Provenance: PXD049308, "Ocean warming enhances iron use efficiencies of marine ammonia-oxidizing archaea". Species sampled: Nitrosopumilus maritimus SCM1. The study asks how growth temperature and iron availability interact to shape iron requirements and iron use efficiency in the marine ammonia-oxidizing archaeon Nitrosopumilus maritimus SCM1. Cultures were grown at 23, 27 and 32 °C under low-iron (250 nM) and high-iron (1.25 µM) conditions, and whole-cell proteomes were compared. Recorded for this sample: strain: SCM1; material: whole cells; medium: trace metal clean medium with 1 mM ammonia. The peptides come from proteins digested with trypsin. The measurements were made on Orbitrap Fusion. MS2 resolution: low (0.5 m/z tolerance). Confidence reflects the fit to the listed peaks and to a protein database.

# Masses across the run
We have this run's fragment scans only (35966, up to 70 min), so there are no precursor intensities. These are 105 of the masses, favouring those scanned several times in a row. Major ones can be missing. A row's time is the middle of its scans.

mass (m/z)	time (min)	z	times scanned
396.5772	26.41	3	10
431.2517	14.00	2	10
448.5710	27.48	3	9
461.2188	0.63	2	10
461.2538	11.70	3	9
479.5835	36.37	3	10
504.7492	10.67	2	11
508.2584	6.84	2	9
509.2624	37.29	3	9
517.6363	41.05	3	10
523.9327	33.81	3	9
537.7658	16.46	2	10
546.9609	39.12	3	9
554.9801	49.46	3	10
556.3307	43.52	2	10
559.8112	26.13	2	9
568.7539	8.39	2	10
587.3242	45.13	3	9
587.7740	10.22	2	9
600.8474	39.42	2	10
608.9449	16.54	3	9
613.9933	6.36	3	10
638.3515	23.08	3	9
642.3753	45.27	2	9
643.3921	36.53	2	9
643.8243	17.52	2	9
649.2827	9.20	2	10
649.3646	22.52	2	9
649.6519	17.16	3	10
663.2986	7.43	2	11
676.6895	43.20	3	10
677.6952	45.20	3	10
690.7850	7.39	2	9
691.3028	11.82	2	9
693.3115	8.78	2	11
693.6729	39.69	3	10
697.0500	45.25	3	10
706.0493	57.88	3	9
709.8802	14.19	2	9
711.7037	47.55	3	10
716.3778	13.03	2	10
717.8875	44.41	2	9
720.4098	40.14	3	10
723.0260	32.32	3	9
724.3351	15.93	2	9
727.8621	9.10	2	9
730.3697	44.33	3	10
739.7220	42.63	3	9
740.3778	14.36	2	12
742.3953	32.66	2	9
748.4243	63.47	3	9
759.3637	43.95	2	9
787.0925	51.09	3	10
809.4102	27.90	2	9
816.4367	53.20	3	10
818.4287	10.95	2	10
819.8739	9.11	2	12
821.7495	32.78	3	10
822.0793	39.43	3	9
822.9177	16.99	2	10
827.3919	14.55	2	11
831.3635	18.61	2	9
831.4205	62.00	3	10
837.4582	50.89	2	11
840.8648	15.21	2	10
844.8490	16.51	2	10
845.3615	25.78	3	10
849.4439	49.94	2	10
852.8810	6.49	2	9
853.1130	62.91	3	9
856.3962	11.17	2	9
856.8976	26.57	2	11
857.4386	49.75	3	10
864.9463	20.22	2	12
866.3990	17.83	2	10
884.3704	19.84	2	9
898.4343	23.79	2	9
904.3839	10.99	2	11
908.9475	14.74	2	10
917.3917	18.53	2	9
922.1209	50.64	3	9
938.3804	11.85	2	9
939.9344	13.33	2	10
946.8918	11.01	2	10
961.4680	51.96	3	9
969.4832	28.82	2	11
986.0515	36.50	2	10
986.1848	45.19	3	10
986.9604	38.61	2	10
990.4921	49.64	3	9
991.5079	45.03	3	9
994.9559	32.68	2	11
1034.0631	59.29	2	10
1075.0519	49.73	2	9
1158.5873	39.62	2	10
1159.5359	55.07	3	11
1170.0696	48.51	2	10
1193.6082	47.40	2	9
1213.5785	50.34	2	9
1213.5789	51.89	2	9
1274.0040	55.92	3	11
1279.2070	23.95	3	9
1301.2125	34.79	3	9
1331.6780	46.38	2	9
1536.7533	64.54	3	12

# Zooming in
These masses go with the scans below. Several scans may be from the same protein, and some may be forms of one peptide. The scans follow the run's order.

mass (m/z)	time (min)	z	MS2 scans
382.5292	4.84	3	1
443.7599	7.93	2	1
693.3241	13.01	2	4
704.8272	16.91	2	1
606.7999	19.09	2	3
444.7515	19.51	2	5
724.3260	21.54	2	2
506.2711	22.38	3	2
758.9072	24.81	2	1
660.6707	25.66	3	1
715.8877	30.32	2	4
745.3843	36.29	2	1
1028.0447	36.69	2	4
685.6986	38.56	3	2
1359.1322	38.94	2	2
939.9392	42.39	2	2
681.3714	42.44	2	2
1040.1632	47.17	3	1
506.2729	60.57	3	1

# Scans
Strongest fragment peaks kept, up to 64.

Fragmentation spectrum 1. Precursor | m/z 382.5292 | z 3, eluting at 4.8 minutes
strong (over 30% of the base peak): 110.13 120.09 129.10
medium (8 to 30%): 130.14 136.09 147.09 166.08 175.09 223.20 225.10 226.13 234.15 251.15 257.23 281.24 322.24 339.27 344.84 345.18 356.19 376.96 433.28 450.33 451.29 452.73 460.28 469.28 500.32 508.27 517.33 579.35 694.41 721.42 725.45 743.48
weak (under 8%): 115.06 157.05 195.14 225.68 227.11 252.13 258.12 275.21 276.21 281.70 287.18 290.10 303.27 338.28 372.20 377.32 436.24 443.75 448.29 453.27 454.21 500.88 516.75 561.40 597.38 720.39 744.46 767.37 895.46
Rank 1: LHSNDEFRK (firm)
Source protein: Tetratricopeptide TPR_2 repeat protein (Nmar_1019, A9A3I3)
Identified fragments: 110.13 imm(H); 120.09 imm(F); 129.10 y1-H2O; 147.09 y1; 223.20 a2; 225.68 y3²⁺; 251.15 b2; 290.10 y4²⁺; 303.27 y2; 338.28 b3; 345.18 y8³⁺; 433.28 y3-NH3; 448.29 y7²⁺; 450.33 y3; 500.32 b8²⁺; 516.75 y8²⁺; 579.35 y4; 694.41 y5; 895.46 y7

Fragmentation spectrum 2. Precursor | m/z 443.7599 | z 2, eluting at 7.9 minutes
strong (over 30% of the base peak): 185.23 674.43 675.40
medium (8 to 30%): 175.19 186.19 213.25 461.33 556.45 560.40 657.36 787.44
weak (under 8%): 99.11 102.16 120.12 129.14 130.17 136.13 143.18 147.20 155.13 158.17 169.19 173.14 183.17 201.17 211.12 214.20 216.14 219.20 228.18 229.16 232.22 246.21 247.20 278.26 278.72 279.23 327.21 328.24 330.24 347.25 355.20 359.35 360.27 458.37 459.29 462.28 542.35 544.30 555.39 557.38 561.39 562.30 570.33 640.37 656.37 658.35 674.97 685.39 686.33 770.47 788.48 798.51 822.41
Rank 1: VLNVNTAR (firm)
Source protein: Large ribosomal subunit protein uL23 (rpl23, A9A5J2)
Identified fragments: 158.17 y1-NH3; 175.19 y1; 185.23 a2; 213.25 b2; 228.18 y2-H2O; 246.21 y2; 327.21 b3; 330.24 y3-NH3; 347.25 y3; 461.33 y4; 462.28 y4 M+1; 542.35 y5-H2O; 560.40 y5; 561.39 y5 M+1; 656.37 y6-H2O; 657.36 y6-NH3; 658.35 y6-NH3 M+1; 674.43 y6; 770.47 y7-NH3; 787.44 y7; 788.48 y7 M+1

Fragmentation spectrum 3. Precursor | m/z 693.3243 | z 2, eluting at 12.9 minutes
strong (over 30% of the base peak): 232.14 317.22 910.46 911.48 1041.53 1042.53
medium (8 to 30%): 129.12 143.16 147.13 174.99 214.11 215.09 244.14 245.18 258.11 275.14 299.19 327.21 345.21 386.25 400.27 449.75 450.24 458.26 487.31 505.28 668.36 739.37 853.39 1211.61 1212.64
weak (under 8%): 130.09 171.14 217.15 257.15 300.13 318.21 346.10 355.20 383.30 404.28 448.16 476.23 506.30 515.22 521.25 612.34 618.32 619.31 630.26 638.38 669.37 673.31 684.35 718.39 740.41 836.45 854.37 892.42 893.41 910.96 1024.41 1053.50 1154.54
Rank 1: SSGLMGNAYTEQK (firm)
Source protein: Zinc-ribbon domain-containing protein (Nmar_0211, A9A2X9)
Identified fragments: 129.12 y1-H2O; 147.13 y1 or a2; 174.99 b2; 214.11 b3-H2O; 232.14 b3; 257.15 y2-H2O; 258.11 y2-NH3; 275.14 y2; 317.22 a4; 327.21 b4-H2O; 345.21 b4; 386.25 y3-H2O; 404.28 y3; 448.16 a5; 458.26 b5-H2O; 476.23 b5; 487.31 y4-H2O; 505.28 y4; 506.30 y4 M+1; 515.22 b6-H2O; 521.25 y9²⁺; 619.31 a7; 630.26 b7-NH3; 668.36 y5; 669.37 y5 M+1; 684.35 p-H2O²⁺; 718.39 b8; 739.37 y6; 740.41 y6 M+1; 836.45 y7-NH3; 853.39 y7; 854.37 y7 M+1; 892.42 y8-H2O; 893.41 y8-NH3; 910.46 y8; 1024.41 y9-NH3; 1041.53 y9; 1042.53 y9 M+1; 1154.54 y10; 1211.61 y11

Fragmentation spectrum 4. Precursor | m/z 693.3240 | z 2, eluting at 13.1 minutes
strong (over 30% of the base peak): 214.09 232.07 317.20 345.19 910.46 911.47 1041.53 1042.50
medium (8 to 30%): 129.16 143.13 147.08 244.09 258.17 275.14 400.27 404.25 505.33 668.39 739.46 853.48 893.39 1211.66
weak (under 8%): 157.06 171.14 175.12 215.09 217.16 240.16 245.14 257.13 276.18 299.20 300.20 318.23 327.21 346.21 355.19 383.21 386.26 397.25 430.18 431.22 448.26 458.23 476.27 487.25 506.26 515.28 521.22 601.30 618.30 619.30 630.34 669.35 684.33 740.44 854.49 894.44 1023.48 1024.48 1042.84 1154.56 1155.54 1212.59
The same precursor as scan 3 and at about the same time. Recurring here: that scan's y4, y5, y6, y7, y8, y9, y10 and y11.
Rank 1: SSGLMGNAYTEQK (firm)
Source protein: Zinc-ribbon domain-containing protein (Nmar_0211, A9A2X9)
Identified fragments: 129.16 y1-H2O; 147.08 a2 or y1; 157.06 b2-H2O; 175.12 b2; 214.09 b3-H2O; 232.07 b3; 257.13 y2-H2O; 258.17 y2-NH3; 275.14 y2; 317.20 a4; 327.21 b4-H2O; 345.19 b4; 386.26 y3-H2O; 404.25 y3; 448.26 a5; 458.23 b5-H2O; 476.27 b5; 487.25 y4-H2O; 505.33 y4; 506.26 y4 M+1; 515.28 b6-H2O; 619.30 a7; 630.34 b7-NH3; 668.39 y5; 669.35 y5 M+1; 684.33 p-H2O²⁺; 739.46 y6; 740.44 y6 M+1; 853.48 y7; 854.49 y7 M+1; 893.39 y8-NH3; 894.44 y8-NH3 M+1; 910.46 y8; 911.47 y8 M+1; 1023.48 y9-H2O; 1024.48 y9-NH3; 1041.53 y9; 1042.50 y9 M+1; 1154.56 y10; 1155.54 y10 M+1; 1211.66 y11; 1212.59 y11 M+1

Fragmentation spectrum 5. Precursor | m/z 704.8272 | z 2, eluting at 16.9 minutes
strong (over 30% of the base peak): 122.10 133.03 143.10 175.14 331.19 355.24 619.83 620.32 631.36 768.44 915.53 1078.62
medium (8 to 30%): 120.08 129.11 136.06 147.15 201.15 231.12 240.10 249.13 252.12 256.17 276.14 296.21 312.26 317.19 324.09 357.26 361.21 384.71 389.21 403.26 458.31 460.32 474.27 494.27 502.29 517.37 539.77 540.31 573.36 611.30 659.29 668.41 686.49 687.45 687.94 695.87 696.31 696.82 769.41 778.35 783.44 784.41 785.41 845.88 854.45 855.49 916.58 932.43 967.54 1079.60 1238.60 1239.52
Rank 1: GIC(+57.02)YFHNNIDR (firm)
Source protein: Uncharacterized protein (Nmar_0775, A9A5G0)
Identified fragments: 120.08 imm(F); 136.06 imm(Y); 143.10 a2; 175.14 y1; 331.19 b3; 384.71 y6²⁺; 403.26 y3; 458.31 y7²⁺; 494.27 b4; 517.37 y4; 539.77 y8²⁺; 619.83 y9²⁺; 631.36 y5; 695.87 p-H2O²⁺; 768.44 y6; 769.41 y6 M+1; 778.35 b6; 915.53 y7; 916.58 y7 M+1; 1078.62 y8; 1079.60 y8 M+1; 1238.60 y9; 1239.52 y9 M+1

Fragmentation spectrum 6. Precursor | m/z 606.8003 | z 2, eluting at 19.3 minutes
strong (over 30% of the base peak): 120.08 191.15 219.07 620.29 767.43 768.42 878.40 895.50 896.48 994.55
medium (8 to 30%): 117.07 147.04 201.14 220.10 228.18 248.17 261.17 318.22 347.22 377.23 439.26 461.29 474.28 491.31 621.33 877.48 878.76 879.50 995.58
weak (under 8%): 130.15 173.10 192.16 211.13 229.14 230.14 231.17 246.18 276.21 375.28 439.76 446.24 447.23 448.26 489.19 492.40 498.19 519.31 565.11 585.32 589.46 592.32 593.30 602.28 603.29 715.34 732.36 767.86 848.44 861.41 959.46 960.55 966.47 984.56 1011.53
Rank 1: AFVQFENTEK (firm)
Source protein: Large ribosomal subunit protein uL23 (rpl23, A9A5J2)
Identified fragments: 120.08 imm(F); 130.15 y1-NH3; 147.04 y1; 191.15 a2; 201.14 b2-H2O; 219.07 b2; 276.21 y2; 318.22 b3; 377.23 y3; 439.26 y7-H2O²⁺; 446.24 b4; 448.26 y7²⁺; 474.28 y4-NH3; 491.31 y4; 492.40 y4 M+1; 593.30 b5; 602.28 y5-H2O; 620.29 y5; 621.33 y5 M+1; 767.43 y6; 877.48 y7-H2O; 878.40 y7-NH3; 895.50 y7; 896.48 y7 M+1; 994.55 y8; 995.58 y8 M+1

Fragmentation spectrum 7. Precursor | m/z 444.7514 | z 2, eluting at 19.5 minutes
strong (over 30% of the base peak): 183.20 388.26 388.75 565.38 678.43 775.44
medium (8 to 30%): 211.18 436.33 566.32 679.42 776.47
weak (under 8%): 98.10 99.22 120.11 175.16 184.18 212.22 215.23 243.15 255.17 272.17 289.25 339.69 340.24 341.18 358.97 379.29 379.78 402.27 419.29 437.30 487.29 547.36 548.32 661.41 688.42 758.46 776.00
Rank 1: IPIEFNR (firm)
Source protein: Copper-binding protein (Nmar_1649, A9A1N0)
Identified fragments: 120.11 imm(F); 175.16 y1; 183.20 a2; 211.18 b2; 272.17 y2-NH3; 289.25 y2; 388.26 y6²⁺; 419.29 y3-NH3; 436.33 y3; 437.30 y3 M+1; 547.36 y4-H2O; 565.38 y4; 566.32 y4 M+1; 678.43 y5; 679.42 y5 M+1; 758.46 y6-NH3; 775.44 y6

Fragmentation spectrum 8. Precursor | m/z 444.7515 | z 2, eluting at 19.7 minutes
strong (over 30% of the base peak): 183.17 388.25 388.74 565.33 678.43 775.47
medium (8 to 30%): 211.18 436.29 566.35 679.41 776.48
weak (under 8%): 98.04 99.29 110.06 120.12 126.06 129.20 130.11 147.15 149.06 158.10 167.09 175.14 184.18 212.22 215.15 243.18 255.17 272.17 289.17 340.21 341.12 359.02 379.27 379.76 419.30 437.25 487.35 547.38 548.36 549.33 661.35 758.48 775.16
Same precursor as scan 7 and at about the same time. The peaks in common include scan 7's b2, y1, y2, y3, y4, y5, y6 and y6²⁺.
Rank 1: IPIEFNR (firm)
Source protein: Copper-binding protein (Nmar_1649, A9A1N0)
Identified fragments: 120.12 imm(F); 175.14 y1; 183.17 a2; 211.18 b2; 272.17 y2-NH3; 289.17 y2; 388.25 y6²⁺; 419.30 y3-NH3; 436.29 y3; 437.25 y3 M+1; 547.38 y4-H2O; 565.33 y4; 566.35 y4 M+1; 661.35 y5-NH3; 678.43 y5; 679.41 y5 M+1; 758.48 y6-NH3; 775.47 y6; 776.48 y6 M+1

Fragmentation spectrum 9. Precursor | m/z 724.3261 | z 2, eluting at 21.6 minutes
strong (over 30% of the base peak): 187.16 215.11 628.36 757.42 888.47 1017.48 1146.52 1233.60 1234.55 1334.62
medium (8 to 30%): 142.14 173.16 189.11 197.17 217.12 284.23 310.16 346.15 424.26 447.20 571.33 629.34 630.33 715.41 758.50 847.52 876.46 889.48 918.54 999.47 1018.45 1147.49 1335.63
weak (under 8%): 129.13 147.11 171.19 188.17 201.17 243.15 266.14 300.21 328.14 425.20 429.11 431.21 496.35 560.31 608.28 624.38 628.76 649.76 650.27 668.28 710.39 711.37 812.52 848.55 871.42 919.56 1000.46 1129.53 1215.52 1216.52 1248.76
Rank 1: ITSEEMEGFNYK (firm)
Source protein: Uncharacterized protein (Nmar_0775, A9A5G0)
Identified fragments: 129.13 y1-H2O; 147.11 y1; 187.16 a2; 197.17 b2-H2O; 215.11 b2; 284.23 b3-H2O; 310.16 y2; 424.26 y3; 425.20 y3 M+1; 431.21 b4; 560.31 b5; 571.33 y4; 608.28 y10-H2O²⁺; 628.36 y5; 715.41 p-H2O²⁺; 757.42 y6; 758.50 y6 M+1; 871.42 y7-NH3; 888.47 y7; 889.48 y7 M+1; 999.47 y8-H2O; 1017.48 y8; 1018.45 y8 M+1; 1129.53 y9-NH3; 1146.52 y9; 1147.49 y9 M+1; 1215.52 y10-H2O; 1233.60 y10; 1234.55 y10 M+1; 1334.62 y11; 1335.63 y11 M+1

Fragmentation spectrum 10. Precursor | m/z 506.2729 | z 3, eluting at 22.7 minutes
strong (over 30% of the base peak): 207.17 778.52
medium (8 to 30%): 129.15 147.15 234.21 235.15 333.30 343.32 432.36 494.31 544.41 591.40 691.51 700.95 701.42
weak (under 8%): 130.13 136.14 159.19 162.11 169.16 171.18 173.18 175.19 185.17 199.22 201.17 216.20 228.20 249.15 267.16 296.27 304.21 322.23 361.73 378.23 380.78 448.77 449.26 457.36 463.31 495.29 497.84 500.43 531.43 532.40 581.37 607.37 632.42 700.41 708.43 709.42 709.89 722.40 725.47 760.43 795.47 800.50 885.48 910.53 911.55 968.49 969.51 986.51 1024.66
Rank 1: VQEHIDYTVVVSK (firm)
Source protein: Copper-binding protein (Nmar_1649, A9A1N0)
Identified fragments: 129.15 y1-H2O; 136.14 imm(Y); 147.15 y1; 216.20 y2-H2O; 228.20 b2; 234.21 y2; 304.21 b5²⁺; 333.30 y3; 361.73 b6²⁺; 432.36 y4; 494.31 b4; 531.43 y5; 607.37 b5; 632.42 y6; 722.40 b6; 778.52 y7-NH3; 795.47 y7; 885.48 b7; 910.53 y8; 911.55 y8 M+1; 968.49 b8-H2O; 986.51 b8

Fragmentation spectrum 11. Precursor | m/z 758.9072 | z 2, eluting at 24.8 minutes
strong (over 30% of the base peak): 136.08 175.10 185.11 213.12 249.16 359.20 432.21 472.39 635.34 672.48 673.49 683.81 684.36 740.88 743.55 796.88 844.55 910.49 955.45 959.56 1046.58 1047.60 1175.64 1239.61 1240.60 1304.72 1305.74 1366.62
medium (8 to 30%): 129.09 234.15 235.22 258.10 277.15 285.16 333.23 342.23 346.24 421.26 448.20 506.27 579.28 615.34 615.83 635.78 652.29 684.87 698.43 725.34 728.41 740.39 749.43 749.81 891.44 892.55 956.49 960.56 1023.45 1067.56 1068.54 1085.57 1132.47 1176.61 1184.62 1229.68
The same neutral mass as scan 10, at another charge, but 2 min later. The peaks in common include scan 10's y2, y3, y4 and y8.
Rank 1: VQEHIDYTVVVSK (good)
Source protein: Copper-binding protein (Nmar_1649, A9A1N0)
Identified fragments: 129.09 y1-H2O; 136.08 imm(Y); 234.15 y2; 333.23 y3; 432.21 y4; 579.28 a5; 615.34 y6-NH3; 749.81 p-H2O²⁺; 892.55 y8-H2O; 910.49 y8; 1023.45 y9; 1067.56 b9-H2O; 1085.57 b9; 1184.62 b10

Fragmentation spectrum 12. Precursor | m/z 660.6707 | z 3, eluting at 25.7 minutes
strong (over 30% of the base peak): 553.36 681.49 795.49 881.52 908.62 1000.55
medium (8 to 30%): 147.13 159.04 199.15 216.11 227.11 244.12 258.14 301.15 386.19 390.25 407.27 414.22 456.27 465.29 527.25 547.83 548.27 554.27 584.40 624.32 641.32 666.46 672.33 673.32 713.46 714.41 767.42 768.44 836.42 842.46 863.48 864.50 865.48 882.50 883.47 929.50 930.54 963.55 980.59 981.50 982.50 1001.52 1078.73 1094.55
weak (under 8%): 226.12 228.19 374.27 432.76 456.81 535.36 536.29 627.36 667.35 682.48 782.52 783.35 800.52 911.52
Rank 1: SASKPEISEAVNTLYNEK (firm)
Source protein: Large ribosomal subunit protein uL23 (rpl23, A9A5J2)
Identified fragments: 147.13 y1; 159.04 b2; 374.27 b4; 390.25 y3; 456.27 b9-H2O²⁺; 465.29 b9²⁺; 535.36 y4-H2O; 553.36 y4; 554.27 y4 M+1; 666.46 y5; 667.35 y5 M+1; 713.46 b7; 714.41 b14²⁺; 767.42 y6; 768.44 y6 M+1; 782.52 b8-H2O; 783.35 b8-NH3; 800.52 b8; 863.48 y7-H2O; 864.50 y7-NH3; 865.48 y7-NH3 M+1; 881.52 y7; 882.50 y7 M+1; 908.62 b17-H2O²⁺; 929.50 b9; 930.54 b9 M+1; 963.55 y8-NH3; 980.59 y8; 981.50 y8 M+1; 1000.55 b10; 1001.52 b10 M+1

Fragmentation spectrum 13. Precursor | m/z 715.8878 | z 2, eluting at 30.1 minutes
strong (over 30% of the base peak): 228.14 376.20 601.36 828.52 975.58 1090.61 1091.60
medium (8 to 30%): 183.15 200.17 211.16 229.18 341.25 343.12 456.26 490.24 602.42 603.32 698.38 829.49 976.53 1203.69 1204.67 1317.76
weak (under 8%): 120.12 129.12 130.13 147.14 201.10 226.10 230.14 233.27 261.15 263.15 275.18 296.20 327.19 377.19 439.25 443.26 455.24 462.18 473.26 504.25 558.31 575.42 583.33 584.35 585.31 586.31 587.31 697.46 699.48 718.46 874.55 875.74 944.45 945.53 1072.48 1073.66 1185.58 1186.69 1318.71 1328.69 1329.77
Rank 1: INIDFINPQTQK (firm)
Source protein: Copper-binding protein (Nmar_1649, A9A1N0)
Identified fragments: 120.12 imm(F); 129.12 y1-H2O; 147.14 y1; 200.17 a2; 211.16 b2-NH3; 228.14 b2; 275.18 y2; 341.25 b3; 376.20 y3; 377.19 y3 M+1; 439.25 b4-NH3; 456.26 b4; 504.25 y4; 575.42 a5; 583.33 y5-H2O; 586.31 b5-NH3; 601.36 y5; 602.42 y5 M+1; 603.32 b5; 697.46 y6-H2O; 698.38 b6-H2O or y6-NH3; 828.52 y7; 829.49 y7 M+1; 975.58 y8; 976.53 y8 M+1; 1072.48 y9-H2O; 1073.66 y9-NH3; 1090.61 y9; 1091.60 y9 M+1; 1185.58 y10-H2O; 1186.69 y10-NH3; 1203.69 y10; 1204.67 y10 M+1; 1317.76 y11; 1318.71 y11 M+1

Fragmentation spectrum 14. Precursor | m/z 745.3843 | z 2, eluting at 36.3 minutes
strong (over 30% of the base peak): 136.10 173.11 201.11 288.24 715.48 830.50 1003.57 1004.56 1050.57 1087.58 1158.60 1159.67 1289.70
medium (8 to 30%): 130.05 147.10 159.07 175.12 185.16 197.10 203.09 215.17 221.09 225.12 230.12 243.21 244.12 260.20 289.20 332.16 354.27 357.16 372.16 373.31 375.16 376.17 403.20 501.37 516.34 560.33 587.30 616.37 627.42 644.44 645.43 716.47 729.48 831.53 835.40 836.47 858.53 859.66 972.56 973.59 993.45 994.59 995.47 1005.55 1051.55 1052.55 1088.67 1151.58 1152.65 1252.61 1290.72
Rank 1: SIMADNEIDQLIK (firm)
Source protein: precorrin-2 dehydrogenase (Nmar_0511, A9A1Z4)
Identified fragments: 130.05 y1-NH3; 147.10 y1; 173.11 a2; 201.11 b2; 243.21 y2-NH3; 260.20 y2; 332.16 b3; 373.31 y3; 375.16 a4; 403.20 b4; 501.37 y4; 616.37 y5; 645.43 y11²⁺; 729.48 y6; 858.53 y7; 972.56 y8; 973.59 y8 M+1; 1087.58 y9; 1088.67 y9 M+1; 1158.60 y10; 1159.67 y10 M+1; 1289.70 y11; 1290.72 y11 M+1

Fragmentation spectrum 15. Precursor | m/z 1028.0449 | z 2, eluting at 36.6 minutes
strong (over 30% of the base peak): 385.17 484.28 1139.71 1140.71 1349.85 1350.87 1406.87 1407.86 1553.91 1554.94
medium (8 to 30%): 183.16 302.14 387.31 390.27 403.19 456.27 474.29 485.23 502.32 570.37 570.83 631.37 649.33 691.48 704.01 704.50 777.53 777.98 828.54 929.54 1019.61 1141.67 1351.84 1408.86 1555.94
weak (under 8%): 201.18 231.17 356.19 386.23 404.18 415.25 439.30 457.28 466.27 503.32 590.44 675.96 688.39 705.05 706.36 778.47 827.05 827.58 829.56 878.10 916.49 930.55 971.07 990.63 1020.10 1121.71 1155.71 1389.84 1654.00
Rank 1: DGETVFGPIPLTHTSLGSVK (firm)
Source protein: Copper-binding protein (Nmar_1649, A9A1N0)
Identified fragments: 302.14 b3; 385.17 b4-H2O; 390.27 y4; 403.19 b4; 404.18 b4 M+1; 474.29 a5; 484.28 b5-H2O; 485.23 b5-H2O M+1; 502.32 b5; 570.37 y11²⁺; 590.44 y6; 631.37 b6-H2O; 649.33 b6; 688.39 b7-H2O; 691.48 y7; 704.01 y14²⁺; 706.36 b7; 777.53 y15²⁺; 827.05 y16²⁺; 828.54 y8; 829.56 y8 M+1; 916.49 b9; 929.54 y9; 930.55 y9 M+1; 1121.71 y11-H2O; 1139.71 y11; 1140.71 y11 M+1; 1349.85 y13; 1350.87 y13 M+1; 1389.84 y14-NH3; 1406.87 y14; 1407.86 y14 M+1; 1553.91 y15; 1554.94 y15 M+1

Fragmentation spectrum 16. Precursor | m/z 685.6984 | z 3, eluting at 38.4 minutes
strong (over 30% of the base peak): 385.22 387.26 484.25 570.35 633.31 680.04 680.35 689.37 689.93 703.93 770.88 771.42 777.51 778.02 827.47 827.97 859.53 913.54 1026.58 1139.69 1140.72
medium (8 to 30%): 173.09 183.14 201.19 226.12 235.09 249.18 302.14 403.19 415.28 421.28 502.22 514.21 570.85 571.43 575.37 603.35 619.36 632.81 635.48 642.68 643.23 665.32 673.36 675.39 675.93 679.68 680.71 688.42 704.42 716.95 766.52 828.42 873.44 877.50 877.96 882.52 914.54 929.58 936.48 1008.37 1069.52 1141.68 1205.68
The same neutral mass as scan 15, at another charge, but 2 min later. The peaks in common include scan 15's b4, b5, y9, y11, y11²⁺, y14²⁺, y15²⁺ and y16²⁺.
Rank 1: DGETVFGPIPLTHTSLGSVK (good)
Source protein: Copper-binding protein (Nmar_1649, A9A1N0)
Identified fragments: 173.09 b2; 302.14 b3; 403.19 b4; 484.25 b5-H2O; 502.22 b5; 570.35 y11²⁺; 673.36 y7-H2O; 675.39 y13²⁺; 680.04 p-H2O³⁺; 703.93 y14²⁺; 777.51 y15²⁺; 827.47 y16²⁺; 877.96 y17²⁺; 929.58 y9; 1139.69 y11; 1140.72 y11 M+1

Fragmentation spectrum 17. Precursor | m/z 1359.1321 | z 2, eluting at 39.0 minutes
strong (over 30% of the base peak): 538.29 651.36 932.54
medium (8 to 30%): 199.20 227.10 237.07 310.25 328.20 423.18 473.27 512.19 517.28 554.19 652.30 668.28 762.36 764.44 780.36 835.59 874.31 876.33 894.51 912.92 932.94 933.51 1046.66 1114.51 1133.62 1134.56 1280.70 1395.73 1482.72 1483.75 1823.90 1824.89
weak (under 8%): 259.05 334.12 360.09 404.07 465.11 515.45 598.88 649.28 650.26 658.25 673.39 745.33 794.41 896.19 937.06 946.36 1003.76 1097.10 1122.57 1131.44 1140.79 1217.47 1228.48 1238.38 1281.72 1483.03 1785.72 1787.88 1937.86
Rank 1: IITYSSDNPDESDFSNPAIIDFEK (firm)
Source protein: precorrin-2 dehydrogenase (Nmar_0511, A9A1Z4)
Identified fragments: 199.20 a2; 227.10 b2; 259.05 y2-NH3; 310.25 b3-H2O; 328.20 b3; 423.18 y3; 473.27 b4-H2O; 538.29 y4; 651.36 y5; 652.30 y5 M+1; 762.36 b7-H2O; 764.44 y6; 780.36 b7; 835.59 y7; 876.33 b8-H2O; 894.51 b8; 912.92 y16²⁺; 932.54 y8; 1046.66 y9; 1133.62 y10; 1134.56 y10 M+1; 1217.47 b11-H2O; 1280.70 y11; 1281.72 y11 M+1; 1395.73 y12; 1482.72 y13; 1785.72 b16; 1823.90 y16; 1824.89 y16 M+1; 1937.86 y17

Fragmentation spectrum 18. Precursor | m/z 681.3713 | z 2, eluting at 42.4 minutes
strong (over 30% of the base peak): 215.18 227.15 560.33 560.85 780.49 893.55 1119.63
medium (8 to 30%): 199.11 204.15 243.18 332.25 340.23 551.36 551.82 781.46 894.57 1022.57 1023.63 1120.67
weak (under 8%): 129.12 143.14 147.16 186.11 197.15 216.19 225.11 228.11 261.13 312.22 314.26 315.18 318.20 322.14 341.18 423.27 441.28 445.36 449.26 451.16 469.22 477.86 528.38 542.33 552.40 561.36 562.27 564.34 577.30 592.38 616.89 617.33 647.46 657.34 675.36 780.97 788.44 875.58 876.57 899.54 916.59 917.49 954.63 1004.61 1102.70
Rank 1: ELPEITSFLQGK (firm)
Source protein: Uncharacterized protein (Nmar_0775, A9A5G0)
Identified fragments: 129.12 y1-H2O; 147.16 y1; 186.11 y2-H2O; 204.15 y2; 215.18 a2; 225.11 b2-H2O; 243.18 b2; 312.22 a3; 314.26 y3-H2O; 315.18 y3-NH3; 322.14 b3-H2O; 332.25 y3; 340.23 b3; 441.28 a4; 445.36 y4; 451.16 b4-H2O; 469.22 b4; 551.36 y10-H2O²⁺; 560.33 y10²⁺; 564.34 b5-H2O; 592.38 y5; 616.89 y11²⁺; 780.49 y7; 875.58 y8-H2O; 893.55 y8; 894.57 y8 M+1; 917.49 b8; 1004.61 y9-H2O; 1022.57 y9; 1023.63 y9 M+1; 1102.70 y10-NH3; 1119.63 y10; 1120.67 y10 M+1

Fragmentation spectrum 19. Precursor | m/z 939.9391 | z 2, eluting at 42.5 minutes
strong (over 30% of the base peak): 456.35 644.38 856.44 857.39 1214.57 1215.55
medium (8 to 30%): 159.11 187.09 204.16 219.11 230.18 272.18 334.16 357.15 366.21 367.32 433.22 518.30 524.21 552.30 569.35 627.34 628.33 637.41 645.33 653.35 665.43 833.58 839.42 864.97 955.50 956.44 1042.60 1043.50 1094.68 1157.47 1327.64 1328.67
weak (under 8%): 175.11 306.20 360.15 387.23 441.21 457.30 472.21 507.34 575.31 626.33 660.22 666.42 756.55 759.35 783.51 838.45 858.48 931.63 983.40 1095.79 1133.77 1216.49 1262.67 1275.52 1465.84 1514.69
Rank 1: FAFWLGDSVPDPNNDGK (firm)
Source protein: Zinc-ribbon domain-containing protein (Nmar_0211, A9A2X9)
Identified fragments: 159.11 imm(W); 187.09 y2-NH3; 204.16 y2; 219.11 b2; 366.21 b3; 433.22 y4; 524.21 a4; 552.30 b4; 626.33 y6-H2O; 627.34 y6-NH3; 637.41 a5; 644.38 y6; 645.33 y6 M+1; 665.43 b5; 759.35 y7; 838.45 y8-H2O; 839.42 y8-NH3; 856.44 y8; 857.39 y8 M+1; 955.50 y9; 1042.60 y10; 1043.50 y10 M+1; 1157.47 y11; 1214.57 y12; 1215.55 y12 M+1; 1327.64 y13

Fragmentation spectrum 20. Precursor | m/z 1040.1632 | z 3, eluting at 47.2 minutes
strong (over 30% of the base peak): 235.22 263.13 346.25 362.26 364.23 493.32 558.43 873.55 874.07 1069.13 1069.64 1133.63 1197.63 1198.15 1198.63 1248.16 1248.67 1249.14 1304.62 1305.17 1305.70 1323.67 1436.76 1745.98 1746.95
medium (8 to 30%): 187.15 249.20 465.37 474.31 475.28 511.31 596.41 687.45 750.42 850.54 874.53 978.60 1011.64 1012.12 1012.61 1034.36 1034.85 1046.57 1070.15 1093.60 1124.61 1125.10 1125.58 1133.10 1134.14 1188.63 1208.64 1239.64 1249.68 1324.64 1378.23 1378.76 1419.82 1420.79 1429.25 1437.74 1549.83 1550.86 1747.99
Rank 1: MMTFLTEQDFEPVLIDDDKYEPSGAVK (firm)
Source protein: Zinc-ribbon domain-containing protein (Nmar_0211, A9A2X9)
Identified fragments: 235.22 a2; 263.13 b2; 346.25 b3-H2O; 364.23 b3; 493.32 b4-H2O; 511.31 b4; 558.43 y6; 596.41 a5; 687.45 y7; 850.54 y8; 873.55 y16²⁺; 978.60 y9; 1011.64 y18²⁺; 1034.36 p-H2O³⁺; 1069.13 y19²⁺; 1093.60 y10; 1133.10 y20²⁺; 1188.63 y21-H2O²⁺; 1197.63 y21²⁺; 1208.64 y11; 1248.16 y22²⁺; 1304.62 y23²⁺; 1323.67 y12; 1324.64 y12 M+1; 1378.23 y24²⁺; 1419.82 y25-H2O²⁺ or y13-NH3; 1436.76 y13; 1437.74 y13 M+1; 1549.83 y14; 1550.86 y14 M+1; 1745.98 y16; 1746.95 y16 M+1

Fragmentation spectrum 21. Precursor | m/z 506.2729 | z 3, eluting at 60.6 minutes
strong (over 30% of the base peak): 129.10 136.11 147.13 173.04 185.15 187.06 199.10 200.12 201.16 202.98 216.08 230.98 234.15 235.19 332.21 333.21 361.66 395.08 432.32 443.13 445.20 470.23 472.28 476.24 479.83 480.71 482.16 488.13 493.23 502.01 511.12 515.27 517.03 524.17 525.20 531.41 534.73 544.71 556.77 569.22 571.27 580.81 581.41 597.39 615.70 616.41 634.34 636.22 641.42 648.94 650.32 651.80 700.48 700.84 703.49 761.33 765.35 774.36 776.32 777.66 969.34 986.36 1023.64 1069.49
Same precursor as scan 10, but 38 min later. Recurring here: scan 10's b6²⁺, y1, y2, y3, y4 and y5.
Rank 1: VQEHIDYTVVVSK (firm)
Source protein: Copper-binding protein (Nmar_1649, A9A1N0)
Identified fragments: 129.10 y1-H2O; 136.11 imm(Y); 147.13 y1; 234.15 y2; 333.21 y3; 361.66 b6²⁺; 432.32 y4; 443.13 b7²⁺; 531.41 y5; 580.81 y10²⁺; 1023.64 y9

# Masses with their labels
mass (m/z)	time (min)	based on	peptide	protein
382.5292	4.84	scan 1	LHSNDEFRK	Tetratricopeptide TPR_2 repeat protein (A9A3I3)
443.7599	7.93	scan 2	VLNVNTAR	rpl23
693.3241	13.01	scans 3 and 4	SSGLMGNAYTEQK	Zinc-ribbon domain-containing protein (A9A2X9)
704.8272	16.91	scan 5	GIC(+57.02)YFHNNIDR	Uncharacterized protein (A9A5G0)
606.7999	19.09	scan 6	AFVQFENTEK	rpl23
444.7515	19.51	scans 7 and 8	IPIEFNR	Copper-binding protein (A9A1N0)
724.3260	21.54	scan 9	ITSEEMEGFNYK	Uncharacterized protein (A9A5G0)
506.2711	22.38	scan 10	VQEHIDYTVVVSK	Copper-binding protein (A9A1N0)
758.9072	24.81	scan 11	VQEHIDYTVVVSK	Copper-binding protein (A9A1N0)
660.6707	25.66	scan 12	SASKPEISEAVNTLYNEK	rpl23
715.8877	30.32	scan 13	INIDFINPQTQK	Copper-binding protein (A9A1N0)
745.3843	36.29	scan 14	SIMADNEIDQLIK	precorrin-2 dehydrogenase (A9A1Z4)
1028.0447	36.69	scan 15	DGETVFGPIPLTHTSLGSVK	Copper-binding protein (A9A1N0)
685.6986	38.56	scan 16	DGETVFGPIPLTHTSLGSVK	Copper-binding protein (A9A1N0)
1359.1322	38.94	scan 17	IITYSSDNPDESDFSNPAIIDFEK	precorrin-2 dehydrogenase (A9A1Z4)
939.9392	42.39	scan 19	FAFWLGDSVPDPNNDGK	Zinc-ribbon domain-containing protein (A9A2X9)
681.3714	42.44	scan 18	ELPEITSFLQGK	Uncharacterized protein (A9A5G0)
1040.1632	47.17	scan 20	MMTFLTEQDFEPVLIDDDKYEPSGAVK	Zinc-ribbon domain-containing protein (A9A2X9)
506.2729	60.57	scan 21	VQEHIDYTVVVSK	Copper-binding protein (A9A1N0)

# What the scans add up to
- Scans 2, 6 and 12: 3 peptides of Large ribosomal subunit protein uL23 (rpl23, A9A5J2). These scans cover residues 36-61 and 68-77 of its 88 residues.
- Scans 3, 4, 19 and 20: 3 peptides of Zinc-ribbon domain-containing protein (Nmar_0211, A9A2X9). These scans cover residues 31-47 and 52-91 of its 119 residues.
- Scans 5, 9 and 18: 3 peptides of Uncharacterized protein (Nmar_0775, A9A5G0). These scans cover residues 9-20, 60-70 and 72-83 of its 154 residues.
- Scans 7, 8, 10, 11, 13, 15, 16 and 21: 4 peptides of Copper-binding protein (Nmar_1649, A9A1N0). These scans cover residues 48-99 of its 275 residues.
- Scans 14 and 17: 2 peptides of precorrin-2 dehydrogenase (Nmar_0511, A9A1Z4). These scans cover residues 98-121 and 186-198 of its 217 residues.